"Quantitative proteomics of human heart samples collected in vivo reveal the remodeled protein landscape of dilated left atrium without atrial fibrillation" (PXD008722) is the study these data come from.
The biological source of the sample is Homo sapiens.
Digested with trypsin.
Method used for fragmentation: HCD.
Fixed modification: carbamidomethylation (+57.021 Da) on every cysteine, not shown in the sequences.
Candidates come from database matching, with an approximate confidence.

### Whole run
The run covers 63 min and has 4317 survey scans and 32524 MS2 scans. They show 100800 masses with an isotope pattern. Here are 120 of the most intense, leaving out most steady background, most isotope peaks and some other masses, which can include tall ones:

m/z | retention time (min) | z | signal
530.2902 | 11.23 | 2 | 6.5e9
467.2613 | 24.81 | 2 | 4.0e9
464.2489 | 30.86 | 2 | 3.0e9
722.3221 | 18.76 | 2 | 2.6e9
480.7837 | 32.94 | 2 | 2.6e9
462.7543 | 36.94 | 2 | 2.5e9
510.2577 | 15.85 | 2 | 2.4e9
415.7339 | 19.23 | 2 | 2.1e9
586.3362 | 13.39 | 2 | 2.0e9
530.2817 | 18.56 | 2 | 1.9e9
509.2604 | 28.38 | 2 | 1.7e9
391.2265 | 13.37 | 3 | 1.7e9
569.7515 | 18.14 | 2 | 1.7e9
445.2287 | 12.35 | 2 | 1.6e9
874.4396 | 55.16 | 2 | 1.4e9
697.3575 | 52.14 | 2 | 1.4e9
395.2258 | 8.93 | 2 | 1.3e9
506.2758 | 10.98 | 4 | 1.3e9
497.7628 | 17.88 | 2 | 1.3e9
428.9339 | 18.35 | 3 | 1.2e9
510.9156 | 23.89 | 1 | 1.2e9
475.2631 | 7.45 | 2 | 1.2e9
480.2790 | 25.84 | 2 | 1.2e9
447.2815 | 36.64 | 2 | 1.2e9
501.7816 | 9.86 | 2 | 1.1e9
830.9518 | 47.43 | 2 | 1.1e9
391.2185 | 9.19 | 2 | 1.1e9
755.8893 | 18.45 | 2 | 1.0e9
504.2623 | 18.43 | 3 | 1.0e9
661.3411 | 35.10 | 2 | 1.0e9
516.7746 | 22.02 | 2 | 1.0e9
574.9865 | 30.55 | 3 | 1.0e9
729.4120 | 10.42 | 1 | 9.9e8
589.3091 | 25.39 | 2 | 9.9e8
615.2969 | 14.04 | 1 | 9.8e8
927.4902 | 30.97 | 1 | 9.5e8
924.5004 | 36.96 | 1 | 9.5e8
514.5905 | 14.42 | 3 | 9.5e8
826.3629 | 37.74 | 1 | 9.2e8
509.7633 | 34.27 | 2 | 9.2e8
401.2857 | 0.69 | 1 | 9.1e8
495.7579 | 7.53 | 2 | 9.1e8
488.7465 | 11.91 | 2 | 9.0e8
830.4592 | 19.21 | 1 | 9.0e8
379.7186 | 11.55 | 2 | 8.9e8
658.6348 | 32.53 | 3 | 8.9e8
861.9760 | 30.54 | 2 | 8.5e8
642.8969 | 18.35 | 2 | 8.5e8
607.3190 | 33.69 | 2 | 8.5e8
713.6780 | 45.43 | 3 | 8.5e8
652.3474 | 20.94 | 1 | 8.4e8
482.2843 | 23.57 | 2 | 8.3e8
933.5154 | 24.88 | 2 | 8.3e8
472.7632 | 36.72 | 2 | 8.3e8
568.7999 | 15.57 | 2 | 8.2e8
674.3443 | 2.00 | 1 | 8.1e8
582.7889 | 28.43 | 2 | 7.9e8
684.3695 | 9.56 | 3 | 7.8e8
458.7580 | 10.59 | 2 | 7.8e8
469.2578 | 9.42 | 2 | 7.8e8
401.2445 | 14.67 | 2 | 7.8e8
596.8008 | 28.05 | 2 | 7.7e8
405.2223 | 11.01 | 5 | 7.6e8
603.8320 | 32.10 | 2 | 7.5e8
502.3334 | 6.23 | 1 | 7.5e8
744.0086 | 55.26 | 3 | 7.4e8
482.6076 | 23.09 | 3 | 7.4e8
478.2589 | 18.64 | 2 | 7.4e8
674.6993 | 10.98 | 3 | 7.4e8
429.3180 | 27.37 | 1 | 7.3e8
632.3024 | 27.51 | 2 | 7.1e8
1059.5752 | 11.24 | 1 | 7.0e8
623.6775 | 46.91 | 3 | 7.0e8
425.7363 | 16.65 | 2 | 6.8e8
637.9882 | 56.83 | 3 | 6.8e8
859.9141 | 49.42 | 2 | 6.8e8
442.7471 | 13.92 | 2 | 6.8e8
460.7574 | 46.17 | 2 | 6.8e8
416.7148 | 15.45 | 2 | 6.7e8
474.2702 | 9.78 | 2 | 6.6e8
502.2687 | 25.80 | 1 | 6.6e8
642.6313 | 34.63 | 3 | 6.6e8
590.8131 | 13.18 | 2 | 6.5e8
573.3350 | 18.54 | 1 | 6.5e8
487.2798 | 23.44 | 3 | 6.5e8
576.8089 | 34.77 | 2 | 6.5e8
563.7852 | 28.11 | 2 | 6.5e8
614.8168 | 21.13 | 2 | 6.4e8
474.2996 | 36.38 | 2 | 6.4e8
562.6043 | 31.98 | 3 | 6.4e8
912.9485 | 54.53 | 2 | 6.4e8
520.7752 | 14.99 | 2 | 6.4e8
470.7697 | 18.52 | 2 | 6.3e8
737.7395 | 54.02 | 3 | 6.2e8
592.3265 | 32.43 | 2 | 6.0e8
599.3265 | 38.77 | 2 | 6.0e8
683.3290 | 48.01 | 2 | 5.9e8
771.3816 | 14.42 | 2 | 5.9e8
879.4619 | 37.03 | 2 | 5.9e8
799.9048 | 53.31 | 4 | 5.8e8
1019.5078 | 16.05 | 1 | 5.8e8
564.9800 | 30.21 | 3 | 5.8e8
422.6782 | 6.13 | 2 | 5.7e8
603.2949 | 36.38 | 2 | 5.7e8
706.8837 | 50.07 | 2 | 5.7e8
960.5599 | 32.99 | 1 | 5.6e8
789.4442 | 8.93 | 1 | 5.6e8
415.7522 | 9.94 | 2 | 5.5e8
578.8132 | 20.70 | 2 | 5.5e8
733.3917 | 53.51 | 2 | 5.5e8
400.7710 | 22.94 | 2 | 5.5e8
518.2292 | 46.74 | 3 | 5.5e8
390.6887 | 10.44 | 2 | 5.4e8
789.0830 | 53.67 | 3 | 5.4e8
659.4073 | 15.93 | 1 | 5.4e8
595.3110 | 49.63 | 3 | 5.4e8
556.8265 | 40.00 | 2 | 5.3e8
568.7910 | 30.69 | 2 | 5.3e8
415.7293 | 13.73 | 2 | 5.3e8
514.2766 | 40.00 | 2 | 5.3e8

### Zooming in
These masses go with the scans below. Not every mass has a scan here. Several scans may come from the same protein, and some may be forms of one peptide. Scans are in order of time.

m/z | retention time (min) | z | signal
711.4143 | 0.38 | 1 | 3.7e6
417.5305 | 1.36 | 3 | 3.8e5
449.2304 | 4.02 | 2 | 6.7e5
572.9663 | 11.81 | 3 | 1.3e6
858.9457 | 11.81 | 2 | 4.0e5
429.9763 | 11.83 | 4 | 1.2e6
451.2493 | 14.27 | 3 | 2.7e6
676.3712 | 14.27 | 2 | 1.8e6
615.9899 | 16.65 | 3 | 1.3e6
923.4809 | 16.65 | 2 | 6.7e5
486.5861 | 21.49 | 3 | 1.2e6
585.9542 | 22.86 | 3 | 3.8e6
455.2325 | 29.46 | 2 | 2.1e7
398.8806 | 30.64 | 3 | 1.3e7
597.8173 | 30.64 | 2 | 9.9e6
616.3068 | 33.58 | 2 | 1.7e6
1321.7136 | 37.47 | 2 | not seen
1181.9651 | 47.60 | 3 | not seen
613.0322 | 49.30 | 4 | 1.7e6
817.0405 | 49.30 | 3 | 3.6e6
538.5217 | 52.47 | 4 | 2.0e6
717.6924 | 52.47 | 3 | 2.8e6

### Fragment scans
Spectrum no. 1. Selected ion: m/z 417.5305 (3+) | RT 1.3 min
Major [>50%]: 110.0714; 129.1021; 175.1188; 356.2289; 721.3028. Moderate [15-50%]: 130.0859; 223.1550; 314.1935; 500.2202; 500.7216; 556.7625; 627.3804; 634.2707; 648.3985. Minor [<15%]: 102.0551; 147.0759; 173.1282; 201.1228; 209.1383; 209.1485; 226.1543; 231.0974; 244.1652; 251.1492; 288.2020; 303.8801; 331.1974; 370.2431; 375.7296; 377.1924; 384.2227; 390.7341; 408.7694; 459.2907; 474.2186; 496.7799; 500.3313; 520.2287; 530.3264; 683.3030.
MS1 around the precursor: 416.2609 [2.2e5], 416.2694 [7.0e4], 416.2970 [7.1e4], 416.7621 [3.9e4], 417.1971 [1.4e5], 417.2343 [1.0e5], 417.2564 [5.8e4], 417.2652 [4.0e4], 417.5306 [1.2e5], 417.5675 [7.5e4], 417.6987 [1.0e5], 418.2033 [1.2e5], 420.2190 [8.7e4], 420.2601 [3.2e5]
Assignment: no reliable match

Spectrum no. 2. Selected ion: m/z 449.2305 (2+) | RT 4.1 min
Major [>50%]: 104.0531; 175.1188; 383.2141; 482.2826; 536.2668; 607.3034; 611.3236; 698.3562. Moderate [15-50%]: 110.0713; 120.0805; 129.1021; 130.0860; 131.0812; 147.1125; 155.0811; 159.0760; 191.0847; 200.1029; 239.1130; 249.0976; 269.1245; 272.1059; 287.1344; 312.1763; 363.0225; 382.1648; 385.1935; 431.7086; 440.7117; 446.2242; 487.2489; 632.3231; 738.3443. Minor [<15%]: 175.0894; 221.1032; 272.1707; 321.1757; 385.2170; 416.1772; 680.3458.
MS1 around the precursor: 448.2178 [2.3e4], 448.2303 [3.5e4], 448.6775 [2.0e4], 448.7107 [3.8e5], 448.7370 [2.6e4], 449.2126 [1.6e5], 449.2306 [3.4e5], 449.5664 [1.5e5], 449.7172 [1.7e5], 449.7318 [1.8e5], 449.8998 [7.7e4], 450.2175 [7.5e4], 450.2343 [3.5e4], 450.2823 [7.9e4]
Assignment: KDDGVAHR - high, 95%
Source protein: Urea transporter 2 (SLC14A2, Q15849)
Annotation:
482.2826  y4
383.2141  y3
175.1188  y1
312.1763  y2
440.7117  parent-17^2
110.0713  immonium H
416.1772  b4
Probable co-eluting peptide: ASMAGASSSK/2 at m/z 448.71, with y1 147.1125, b2 159.0760, y3 321.1757, y6 536.2668, y7 607.3034, y8 738.3443

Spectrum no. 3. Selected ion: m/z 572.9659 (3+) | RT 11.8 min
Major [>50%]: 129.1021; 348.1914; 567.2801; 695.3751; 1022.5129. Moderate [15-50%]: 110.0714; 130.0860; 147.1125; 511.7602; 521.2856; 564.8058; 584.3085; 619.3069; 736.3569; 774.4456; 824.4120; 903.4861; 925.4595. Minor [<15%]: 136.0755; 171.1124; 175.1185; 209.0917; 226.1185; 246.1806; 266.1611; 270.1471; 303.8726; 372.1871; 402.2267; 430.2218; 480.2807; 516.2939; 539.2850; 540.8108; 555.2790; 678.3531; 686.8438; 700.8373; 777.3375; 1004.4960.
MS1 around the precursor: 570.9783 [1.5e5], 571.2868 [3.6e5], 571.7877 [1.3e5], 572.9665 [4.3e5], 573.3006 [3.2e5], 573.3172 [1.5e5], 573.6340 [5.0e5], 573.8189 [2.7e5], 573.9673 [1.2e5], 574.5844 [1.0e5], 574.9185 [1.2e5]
Assignment: RCIHKPTSQEYAVK - very high, 99%
Source protein: Phosphorylase b kinase gamma catalytic chain, skeletal muscle/heart isoform (PHKG1, Q16816)
Annotation:
129.1021  y1-18
348.1914  b5^2
567.2801  b4
1022.5129  y9
695.3751  b5
147.1125  y1
736.3569  b12^2
511.7602  y9^2
110.0714  immonium H
619.3069  b10^2
130.0860  y1-17
824.4120  y7
925.4595  y8
539.2850  a4
430.2218  b3
678.3531  b5-17
700.8373  b11^2
480.2807  y4
402.2267  a3
136.0755  immonium Y
171.1124  int(AV)
246.1806  y2
1004.4960  y9-18
266.1611  int(HK)

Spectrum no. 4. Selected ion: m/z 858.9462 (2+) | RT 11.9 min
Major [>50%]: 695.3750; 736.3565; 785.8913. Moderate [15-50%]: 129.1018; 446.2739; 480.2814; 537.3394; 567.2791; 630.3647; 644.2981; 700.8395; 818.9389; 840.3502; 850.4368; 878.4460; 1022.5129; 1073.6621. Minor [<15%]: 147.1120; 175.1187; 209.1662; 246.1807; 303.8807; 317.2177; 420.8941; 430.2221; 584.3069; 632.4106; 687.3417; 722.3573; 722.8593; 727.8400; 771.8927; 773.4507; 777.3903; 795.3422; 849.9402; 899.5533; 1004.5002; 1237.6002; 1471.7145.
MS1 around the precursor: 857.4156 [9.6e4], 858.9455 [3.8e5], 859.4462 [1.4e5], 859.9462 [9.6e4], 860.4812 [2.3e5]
The same neutral mass as scan 3, at another charge and at about the same time. The peaks in common include scan 3's b4, b5, b11^2, b12^2, y1, y2, y4 and y9.
Assignment: RCIHKPTSQEYAVK - very high, 99%
Source protein: Phosphorylase b kinase gamma catalytic chain, skeletal muscle/heart isoform (PHKG1, Q16816)
Annotation:
736.3565  b12^2
695.3750  b5
785.8913  b13^2
567.2791  b4
850.4368  parent-17^2
1022.5129  y9
700.8395  b11^2
480.2814  y4
129.1018  y1-18
147.1120  y1
1237.6002  b10
246.1807  y2
771.8927  y13-18^2
1004.5002  y9-18
849.9402  parent-18^2
430.2221  b3
727.8400  b12-17^2
317.2177  y3
1471.7145  b12

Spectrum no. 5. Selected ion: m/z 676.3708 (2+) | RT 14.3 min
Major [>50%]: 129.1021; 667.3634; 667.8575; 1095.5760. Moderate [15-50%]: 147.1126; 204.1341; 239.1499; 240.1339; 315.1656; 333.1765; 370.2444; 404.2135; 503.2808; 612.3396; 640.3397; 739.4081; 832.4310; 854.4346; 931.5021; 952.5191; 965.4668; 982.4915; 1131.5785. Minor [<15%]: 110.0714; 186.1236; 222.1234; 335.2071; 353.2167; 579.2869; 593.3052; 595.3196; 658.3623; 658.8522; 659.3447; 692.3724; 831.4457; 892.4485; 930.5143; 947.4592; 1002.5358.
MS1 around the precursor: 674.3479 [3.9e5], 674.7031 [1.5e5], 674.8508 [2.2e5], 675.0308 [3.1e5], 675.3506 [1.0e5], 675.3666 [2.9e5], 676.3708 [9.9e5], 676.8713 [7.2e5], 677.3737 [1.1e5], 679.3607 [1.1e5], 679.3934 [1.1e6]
Assignment: QKLQDVHVAEGK - very high, 99%
Source protein: Myosin light chain kinase, smooth muscle (MYLK, Q15746)
Annotation:
667.8575  parent-17^2
129.1021  y1-18
667.3634  parent-18^2
1095.5760  y10
239.1499  b2-18
204.1341  y2
240.1339  b2-17
404.2135  y4
854.4346  y8
982.4915  y9
640.3397  y6
739.4081  y7
503.2808  y5
832.4310  b7-17
931.5021  b8-17
370.2444  b3
333.1765  y3
1131.5785  b10-17
965.4668  y9-17
147.1126  y1
315.1656  y3-18
612.3396  y11^2
110.0714  immonium H
353.2167  b3-17
930.5143  b8-18
1002.5358  b9-17
595.3196  b5-18
831.4457  b7-18
186.1236  y2-18

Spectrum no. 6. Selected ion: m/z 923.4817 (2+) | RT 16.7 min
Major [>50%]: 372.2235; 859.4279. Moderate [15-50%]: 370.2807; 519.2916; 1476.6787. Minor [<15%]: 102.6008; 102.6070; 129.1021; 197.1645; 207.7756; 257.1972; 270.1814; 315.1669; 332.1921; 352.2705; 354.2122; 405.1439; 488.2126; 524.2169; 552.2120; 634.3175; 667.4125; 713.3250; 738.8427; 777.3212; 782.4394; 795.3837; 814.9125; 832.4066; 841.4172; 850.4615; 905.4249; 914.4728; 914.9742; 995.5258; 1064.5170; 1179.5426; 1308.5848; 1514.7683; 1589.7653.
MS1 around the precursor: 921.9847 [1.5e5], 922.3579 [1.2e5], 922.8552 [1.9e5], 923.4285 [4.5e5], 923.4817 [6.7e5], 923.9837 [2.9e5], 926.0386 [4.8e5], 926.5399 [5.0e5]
Assignment: KKLPAEN[Deamidated]GSSSAETLNAK - high, 90%
Source protein: Myosin light chain kinase, smooth muscle (MYLK, Q15746)
Annotation:
859.4279  y17^2
1476.6787  y15
370.2807  b3
1064.5170  y11
738.8427  y15^2
1179.5426  y12
795.3837  y16^2
782.4394  b7
914.9742  parent-17^2
129.1021  y1-18
914.4728  parent-18^2
257.1972  b2
352.2705  b3-18
332.1921  y3
667.4125  b6
1514.7683  b15
1308.5848  y13
814.9125  b16^2
841.4172  b17-18^2
1589.7653  y16
315.1669  y3-17

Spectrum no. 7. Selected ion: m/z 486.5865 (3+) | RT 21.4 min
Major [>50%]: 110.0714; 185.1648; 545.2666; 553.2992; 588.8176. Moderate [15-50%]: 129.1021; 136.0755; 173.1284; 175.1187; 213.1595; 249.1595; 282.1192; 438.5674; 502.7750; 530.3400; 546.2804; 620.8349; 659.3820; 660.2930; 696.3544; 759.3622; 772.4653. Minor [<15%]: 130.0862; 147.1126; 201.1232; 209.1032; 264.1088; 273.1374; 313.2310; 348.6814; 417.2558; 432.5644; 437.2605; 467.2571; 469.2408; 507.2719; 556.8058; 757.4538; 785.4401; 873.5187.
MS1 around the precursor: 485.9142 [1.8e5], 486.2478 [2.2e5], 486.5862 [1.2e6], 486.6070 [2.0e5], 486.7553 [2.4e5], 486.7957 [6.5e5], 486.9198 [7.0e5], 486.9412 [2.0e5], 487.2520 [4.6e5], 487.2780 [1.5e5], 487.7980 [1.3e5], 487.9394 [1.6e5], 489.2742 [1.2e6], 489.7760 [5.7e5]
Assignment: SGHATAMGAFVRPR - high, 90%
Source protein: Succinate dehydrogenase assembly factor 1, mitochondrial (SDHAF1, A6NFY7)
Annotation:
588.8176  y11^2
110.0714  immonium H
553.2992  y10^2
438.5674  y12^3
282.1192  b3
502.7750  y9^2
175.1187  y1
264.1088  b3-18
467.2571  y8^2
785.4401  y7-17

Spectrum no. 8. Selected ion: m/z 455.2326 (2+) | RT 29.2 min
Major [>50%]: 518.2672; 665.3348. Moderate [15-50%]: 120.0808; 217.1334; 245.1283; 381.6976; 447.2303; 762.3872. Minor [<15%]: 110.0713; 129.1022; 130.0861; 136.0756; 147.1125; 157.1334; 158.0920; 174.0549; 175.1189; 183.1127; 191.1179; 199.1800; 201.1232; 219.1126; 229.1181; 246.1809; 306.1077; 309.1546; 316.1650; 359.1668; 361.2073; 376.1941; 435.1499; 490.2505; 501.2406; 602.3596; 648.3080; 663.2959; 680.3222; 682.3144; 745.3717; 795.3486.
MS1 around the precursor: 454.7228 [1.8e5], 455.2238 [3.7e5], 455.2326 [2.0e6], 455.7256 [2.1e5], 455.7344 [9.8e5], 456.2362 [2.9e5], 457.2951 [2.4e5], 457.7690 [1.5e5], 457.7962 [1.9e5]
Assignment: FPFAANSR - very high, 99%
Source protein: Dihydrolipoyl dehydrogenase, mitochondrial (DLD, P09622)
Annotation:
665.3348  y6
518.2672  y5
120.0808  immonium F
217.1334  a2
381.6976  y7^2
762.3872  y7
447.2303  y4
245.1283  b2
175.1189  y1
316.1650  int(PFA)
376.1941  y3
191.1179  int(FA-28)
648.3080  b6
219.1126  int(FA)
501.2406  y5-17
359.1668  y3-17
158.0920  y1-17

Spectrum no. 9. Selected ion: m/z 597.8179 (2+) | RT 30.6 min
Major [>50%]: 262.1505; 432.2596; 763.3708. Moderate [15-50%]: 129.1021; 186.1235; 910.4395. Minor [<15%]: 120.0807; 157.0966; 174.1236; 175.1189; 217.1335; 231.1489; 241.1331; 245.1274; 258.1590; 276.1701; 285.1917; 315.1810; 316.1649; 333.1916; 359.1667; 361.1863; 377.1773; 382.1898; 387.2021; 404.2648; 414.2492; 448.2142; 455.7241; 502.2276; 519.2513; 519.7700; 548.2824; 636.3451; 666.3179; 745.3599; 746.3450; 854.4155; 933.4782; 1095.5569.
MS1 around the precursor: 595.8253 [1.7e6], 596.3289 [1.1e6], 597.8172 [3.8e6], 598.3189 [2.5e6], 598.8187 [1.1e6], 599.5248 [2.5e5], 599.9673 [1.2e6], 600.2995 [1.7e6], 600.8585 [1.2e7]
Assignment: VGKFPFAAN[Deamidated]SR - very high, 99%
Source protein: Dihydrolipoyl dehydrogenase, mitochondrial (DLD, P09622)
Annotation:
763.3708  y7
262.1505  y2
432.2596  b4
129.1021  a2
910.4395  y8
186.1235  int(GK)
285.1917  b3
414.2492  b4-18
666.3179  y6
377.1773  y3
382.1898  y7^2
404.2648  a4
519.2513  y5
175.1189  y1
333.1916  int(GKF)
448.2142  y4
245.1274  y2-17
502.2276  y5-17
120.0807  immonium F
455.7241  y8^2
316.1649  int(PFA)
548.2824  y10^2
276.1701  int(KF)
519.7700  y9^2
745.3599  y7-18
746.3450  y7-17
1095.5569  y10
933.4782  b9
359.1667  y3-18
157.0966  b2
387.2021  int(PFAA)

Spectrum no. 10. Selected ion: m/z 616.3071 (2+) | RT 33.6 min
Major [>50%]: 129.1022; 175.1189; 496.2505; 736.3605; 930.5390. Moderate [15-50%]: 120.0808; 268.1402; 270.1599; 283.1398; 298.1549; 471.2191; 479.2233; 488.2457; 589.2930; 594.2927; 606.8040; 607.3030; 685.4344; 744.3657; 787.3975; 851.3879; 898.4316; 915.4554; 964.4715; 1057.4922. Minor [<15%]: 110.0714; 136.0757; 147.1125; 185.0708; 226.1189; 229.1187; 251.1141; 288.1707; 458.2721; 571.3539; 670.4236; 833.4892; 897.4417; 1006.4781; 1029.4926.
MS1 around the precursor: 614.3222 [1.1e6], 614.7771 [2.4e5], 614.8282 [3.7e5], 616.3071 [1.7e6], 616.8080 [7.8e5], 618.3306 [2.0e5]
Assignment: [Gln->pyro-Glu]-QRIDFTPSER - very high, 99%
Source protein: Vacuolar protein sorting-associated protein 18 homolog (VPS18, Q9P253)
Annotation:
736.3605  y6
496.2505  b4
175.1189  y1
488.2457  y4
607.3030  parent-18^2
964.4715  y8
120.0808  immonium F
1057.4922  b9
268.1402  b2
851.3879  y7
744.3657  b6
589.2930  y5
471.2191  y4-17
479.2233  b4-17
1029.4926  a9
229.1187  int(ID)
251.1141  b2-17

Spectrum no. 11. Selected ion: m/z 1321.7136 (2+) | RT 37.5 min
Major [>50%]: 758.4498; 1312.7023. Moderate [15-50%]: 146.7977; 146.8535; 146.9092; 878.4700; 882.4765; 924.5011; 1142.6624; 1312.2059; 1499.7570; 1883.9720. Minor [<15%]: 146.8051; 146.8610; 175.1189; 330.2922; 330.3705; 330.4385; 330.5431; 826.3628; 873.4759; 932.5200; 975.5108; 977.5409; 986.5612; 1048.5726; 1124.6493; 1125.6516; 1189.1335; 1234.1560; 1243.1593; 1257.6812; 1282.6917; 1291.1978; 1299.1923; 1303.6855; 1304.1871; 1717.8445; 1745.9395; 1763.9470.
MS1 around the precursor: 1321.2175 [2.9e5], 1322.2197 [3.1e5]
Assignment: KHALLEADVAAHQDRIDGITIQAR as its M+1 isotope - high, 90%
Source protein: Spectrin alpha chain, non-erythrocytic 1 (SPTAN1, Q13813)
Annotation:
758.4498  y7
1312.7023  parent-17^2
1883.9720  b17
1312.2059  parent-18^2
882.4765  y16^2
878.4700  b8
1142.6624  y10
1499.7570  b14
975.5108  y18^2
1763.9470  y16
175.1189  y1
1257.6812  y11
1125.6516  y10-18 iso1
977.5409  b9
1124.6493  y10-18
986.5612  y9
1234.1560  b23^2
1048.5726  b10
1745.9395  y16-18
873.4759  y8

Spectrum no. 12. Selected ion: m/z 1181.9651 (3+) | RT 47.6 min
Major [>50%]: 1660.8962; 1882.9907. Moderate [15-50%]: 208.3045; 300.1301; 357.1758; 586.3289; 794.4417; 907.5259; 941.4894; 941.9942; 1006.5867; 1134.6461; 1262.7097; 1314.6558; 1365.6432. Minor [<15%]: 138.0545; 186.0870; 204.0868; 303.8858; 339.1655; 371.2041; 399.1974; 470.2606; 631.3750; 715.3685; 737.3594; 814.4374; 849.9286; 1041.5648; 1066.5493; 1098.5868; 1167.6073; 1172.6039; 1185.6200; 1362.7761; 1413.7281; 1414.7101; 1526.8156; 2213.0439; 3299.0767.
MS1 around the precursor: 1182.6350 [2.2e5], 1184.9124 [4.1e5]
Assignment: unassigned

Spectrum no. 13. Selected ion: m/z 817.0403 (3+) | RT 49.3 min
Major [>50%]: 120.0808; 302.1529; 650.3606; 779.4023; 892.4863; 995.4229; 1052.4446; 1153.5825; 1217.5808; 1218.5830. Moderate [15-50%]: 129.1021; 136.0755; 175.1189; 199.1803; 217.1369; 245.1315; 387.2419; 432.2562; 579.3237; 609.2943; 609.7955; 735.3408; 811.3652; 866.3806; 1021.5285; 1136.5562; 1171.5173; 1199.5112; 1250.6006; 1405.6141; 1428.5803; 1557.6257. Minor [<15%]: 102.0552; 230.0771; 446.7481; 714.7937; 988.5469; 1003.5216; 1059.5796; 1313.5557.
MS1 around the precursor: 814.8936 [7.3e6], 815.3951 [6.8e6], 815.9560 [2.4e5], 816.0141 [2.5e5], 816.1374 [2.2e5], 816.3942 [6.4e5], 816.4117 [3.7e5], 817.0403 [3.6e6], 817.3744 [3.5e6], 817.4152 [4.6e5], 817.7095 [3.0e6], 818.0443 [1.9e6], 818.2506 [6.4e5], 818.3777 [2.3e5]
Assignment: TADRQYMEGFNDELEAFKER - very high, 99%
Source protein: Hsp90 co-chaperone Cdc37 (CDC37, Q16543)
Annotation:
779.4023  y6
1052.4446  b9
650.3606  y5
892.4863  y7
120.0808  immonium F
995.4229  b8
866.3806  b7
1136.5562  y9
735.3408  b6
1021.5285  y8
579.3237  y4
1199.5112  b10
1250.6006  y10
175.1189  y1
432.2562  y3
1557.6257  b13
1428.5803  b12
1171.5173  a10
136.0755  immonium Y
811.3652  parent-17^3
1313.5557  b11
714.7937  b12^2
446.7481  y7^2
102.0552  immonium E
230.0771  int(ND)
1003.5216  y8-18

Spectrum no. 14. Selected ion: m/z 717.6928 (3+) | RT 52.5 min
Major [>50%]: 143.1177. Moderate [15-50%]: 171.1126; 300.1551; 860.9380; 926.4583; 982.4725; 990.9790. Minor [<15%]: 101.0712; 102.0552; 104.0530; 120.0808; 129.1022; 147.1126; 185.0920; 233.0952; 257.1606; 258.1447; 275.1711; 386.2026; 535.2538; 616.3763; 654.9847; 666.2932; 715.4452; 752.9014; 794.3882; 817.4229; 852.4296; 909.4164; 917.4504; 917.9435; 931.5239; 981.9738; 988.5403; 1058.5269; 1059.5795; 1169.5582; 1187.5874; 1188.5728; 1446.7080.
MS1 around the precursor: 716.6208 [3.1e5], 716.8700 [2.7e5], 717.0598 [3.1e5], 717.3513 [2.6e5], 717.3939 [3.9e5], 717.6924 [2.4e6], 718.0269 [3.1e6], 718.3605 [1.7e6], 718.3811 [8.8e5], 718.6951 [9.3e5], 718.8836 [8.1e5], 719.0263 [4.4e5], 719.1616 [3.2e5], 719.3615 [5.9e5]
Assignment: GIEMSEVRLNLDKMMEQK - very high, 99%
Source protein: Dihydrolipoyl dehydrogenase, mitochondrial (DLD, P09622)
Annotation:
143.1177  a2
990.9790  y16^2
171.1126  b2
860.9380  y14^2
926.4583  y15^2
982.4725  y16-17^2
300.1551  b3
129.1022  y1-18
981.9738  y16-18^2
794.3882  y6
258.1447  y2-17
752.9014  y12^2
275.1711  y2
102.0552  immonium E
666.2932  y5
852.4296  y14-17^2
535.2538  y4
917.9435  y15-17^2
257.1606  y2-18
909.4164  y7
817.4229  y13^2
147.1126  y1
386.2026  y3-18
101.0712  immonium Q
104.0530  immonium M
917.4504  y15-18^2

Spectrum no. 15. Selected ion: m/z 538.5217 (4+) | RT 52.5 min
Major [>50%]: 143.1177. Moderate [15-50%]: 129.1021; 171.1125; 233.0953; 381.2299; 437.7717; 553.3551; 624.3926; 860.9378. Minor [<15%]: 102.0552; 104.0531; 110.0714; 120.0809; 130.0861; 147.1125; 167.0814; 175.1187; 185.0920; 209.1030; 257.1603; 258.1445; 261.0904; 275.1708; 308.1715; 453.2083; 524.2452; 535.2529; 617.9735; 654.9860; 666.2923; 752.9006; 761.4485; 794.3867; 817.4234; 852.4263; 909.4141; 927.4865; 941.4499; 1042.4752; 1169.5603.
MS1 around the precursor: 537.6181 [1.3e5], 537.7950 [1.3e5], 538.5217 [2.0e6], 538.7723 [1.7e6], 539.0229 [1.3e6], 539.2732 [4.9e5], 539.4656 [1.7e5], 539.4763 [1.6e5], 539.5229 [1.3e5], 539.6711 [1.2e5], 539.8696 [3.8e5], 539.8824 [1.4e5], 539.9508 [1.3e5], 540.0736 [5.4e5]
Same neutral mass as scan 14, in a different charge state and at about the same time. Shared peaks include that scan's y2, y4, y5, y6, y7, y12^2, y13^2 and y14^2.
Assignment: GIEMSEVRLNLDKMMEQK - very high, 99%
Source protein: Dihydrolipoyl dehydrogenase, mitochondrial (DLD, P09622)
Annotation:
143.1177  a2
860.9378  y14^2
171.1125  b2
129.1021  y1-18
233.0953  int(EM-28)
666.2923  y5
104.0531  immonium M
852.4263  y14-17^2
102.0552  immonium E
752.9006  y12^2
258.1445  y2-17
147.1125  y1
535.2529  y4
794.3867  y6
909.4141  y7
130.0861  y1-17
275.1708  y2
617.9735  y15^3
817.4234  y13^2
257.1603  y2-18
261.0904  int(EM)

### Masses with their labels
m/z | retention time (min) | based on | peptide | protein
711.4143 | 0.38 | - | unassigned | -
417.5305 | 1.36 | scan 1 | unassigned | -
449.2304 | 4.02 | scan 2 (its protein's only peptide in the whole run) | KDDGVAHR | SLC14A2 (rests on one peptide)
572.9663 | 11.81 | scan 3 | RCIHKPTSQEYAVK | PHKG1
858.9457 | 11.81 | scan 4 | RCIHKPTSQEYAVK | PHKG1
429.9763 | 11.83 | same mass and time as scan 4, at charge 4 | RCIHKPTSQEYAVK | PHKG1
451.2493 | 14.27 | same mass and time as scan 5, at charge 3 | QKLQDVHVAEGK | MYLK
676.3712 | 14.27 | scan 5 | QKLQDVHVAEGK | MYLK
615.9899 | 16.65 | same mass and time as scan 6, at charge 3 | KKLPAEN[Deamidated]GSSSAETLNAK | MYLK
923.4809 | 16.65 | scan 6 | KKLPAEN[Deamidated]GSSSAETLNAK | MYLK
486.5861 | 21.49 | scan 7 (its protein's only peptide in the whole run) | SGHATAMGAFVRPR | SDHAF1 (rests on one peptide)
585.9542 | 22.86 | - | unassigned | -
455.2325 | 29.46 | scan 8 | FPFAANSR | DLD
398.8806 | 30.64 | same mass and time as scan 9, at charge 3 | VGKFPFAAN[Deamidated]SR | DLD
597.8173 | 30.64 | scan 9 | VGKFPFAAN[Deamidated]SR | DLD
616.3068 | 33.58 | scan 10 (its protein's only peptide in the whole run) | [Gln->pyro-Glu]-QRIDFTPSER | VPS18 (rests on one peptide)
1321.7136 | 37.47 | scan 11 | KHALLEADVAAHQDRIDGITIQAR as its M+1 isotope | SPTAN1
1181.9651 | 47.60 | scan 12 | unassigned | -
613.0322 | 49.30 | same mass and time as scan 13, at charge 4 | TADRQYMEGFNDELEAFKER | CDC37
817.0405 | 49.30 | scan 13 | TADRQYMEGFNDELEAFKER | CDC37
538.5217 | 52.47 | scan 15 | GIEMSEVRLNLDKMMEQK | DLD
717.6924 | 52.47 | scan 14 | GIEMSEVRLNLDKMMEQK | DLD

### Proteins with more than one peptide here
- Scans 5 and 6: 2 peptides of Myosin light chain kinase, smooth muscle (MYLK, Q15746). These scans cover residues 989-1006 and 1102-1113 of its 1914 residues.
- Scans 8, 9, 14 and 15: 3 peptides of Dihydrolipoyl dehydrogenase, mitochondrial (DLD, P09622). These scans cover residues 110-127 and 418-428 of its 509 residues.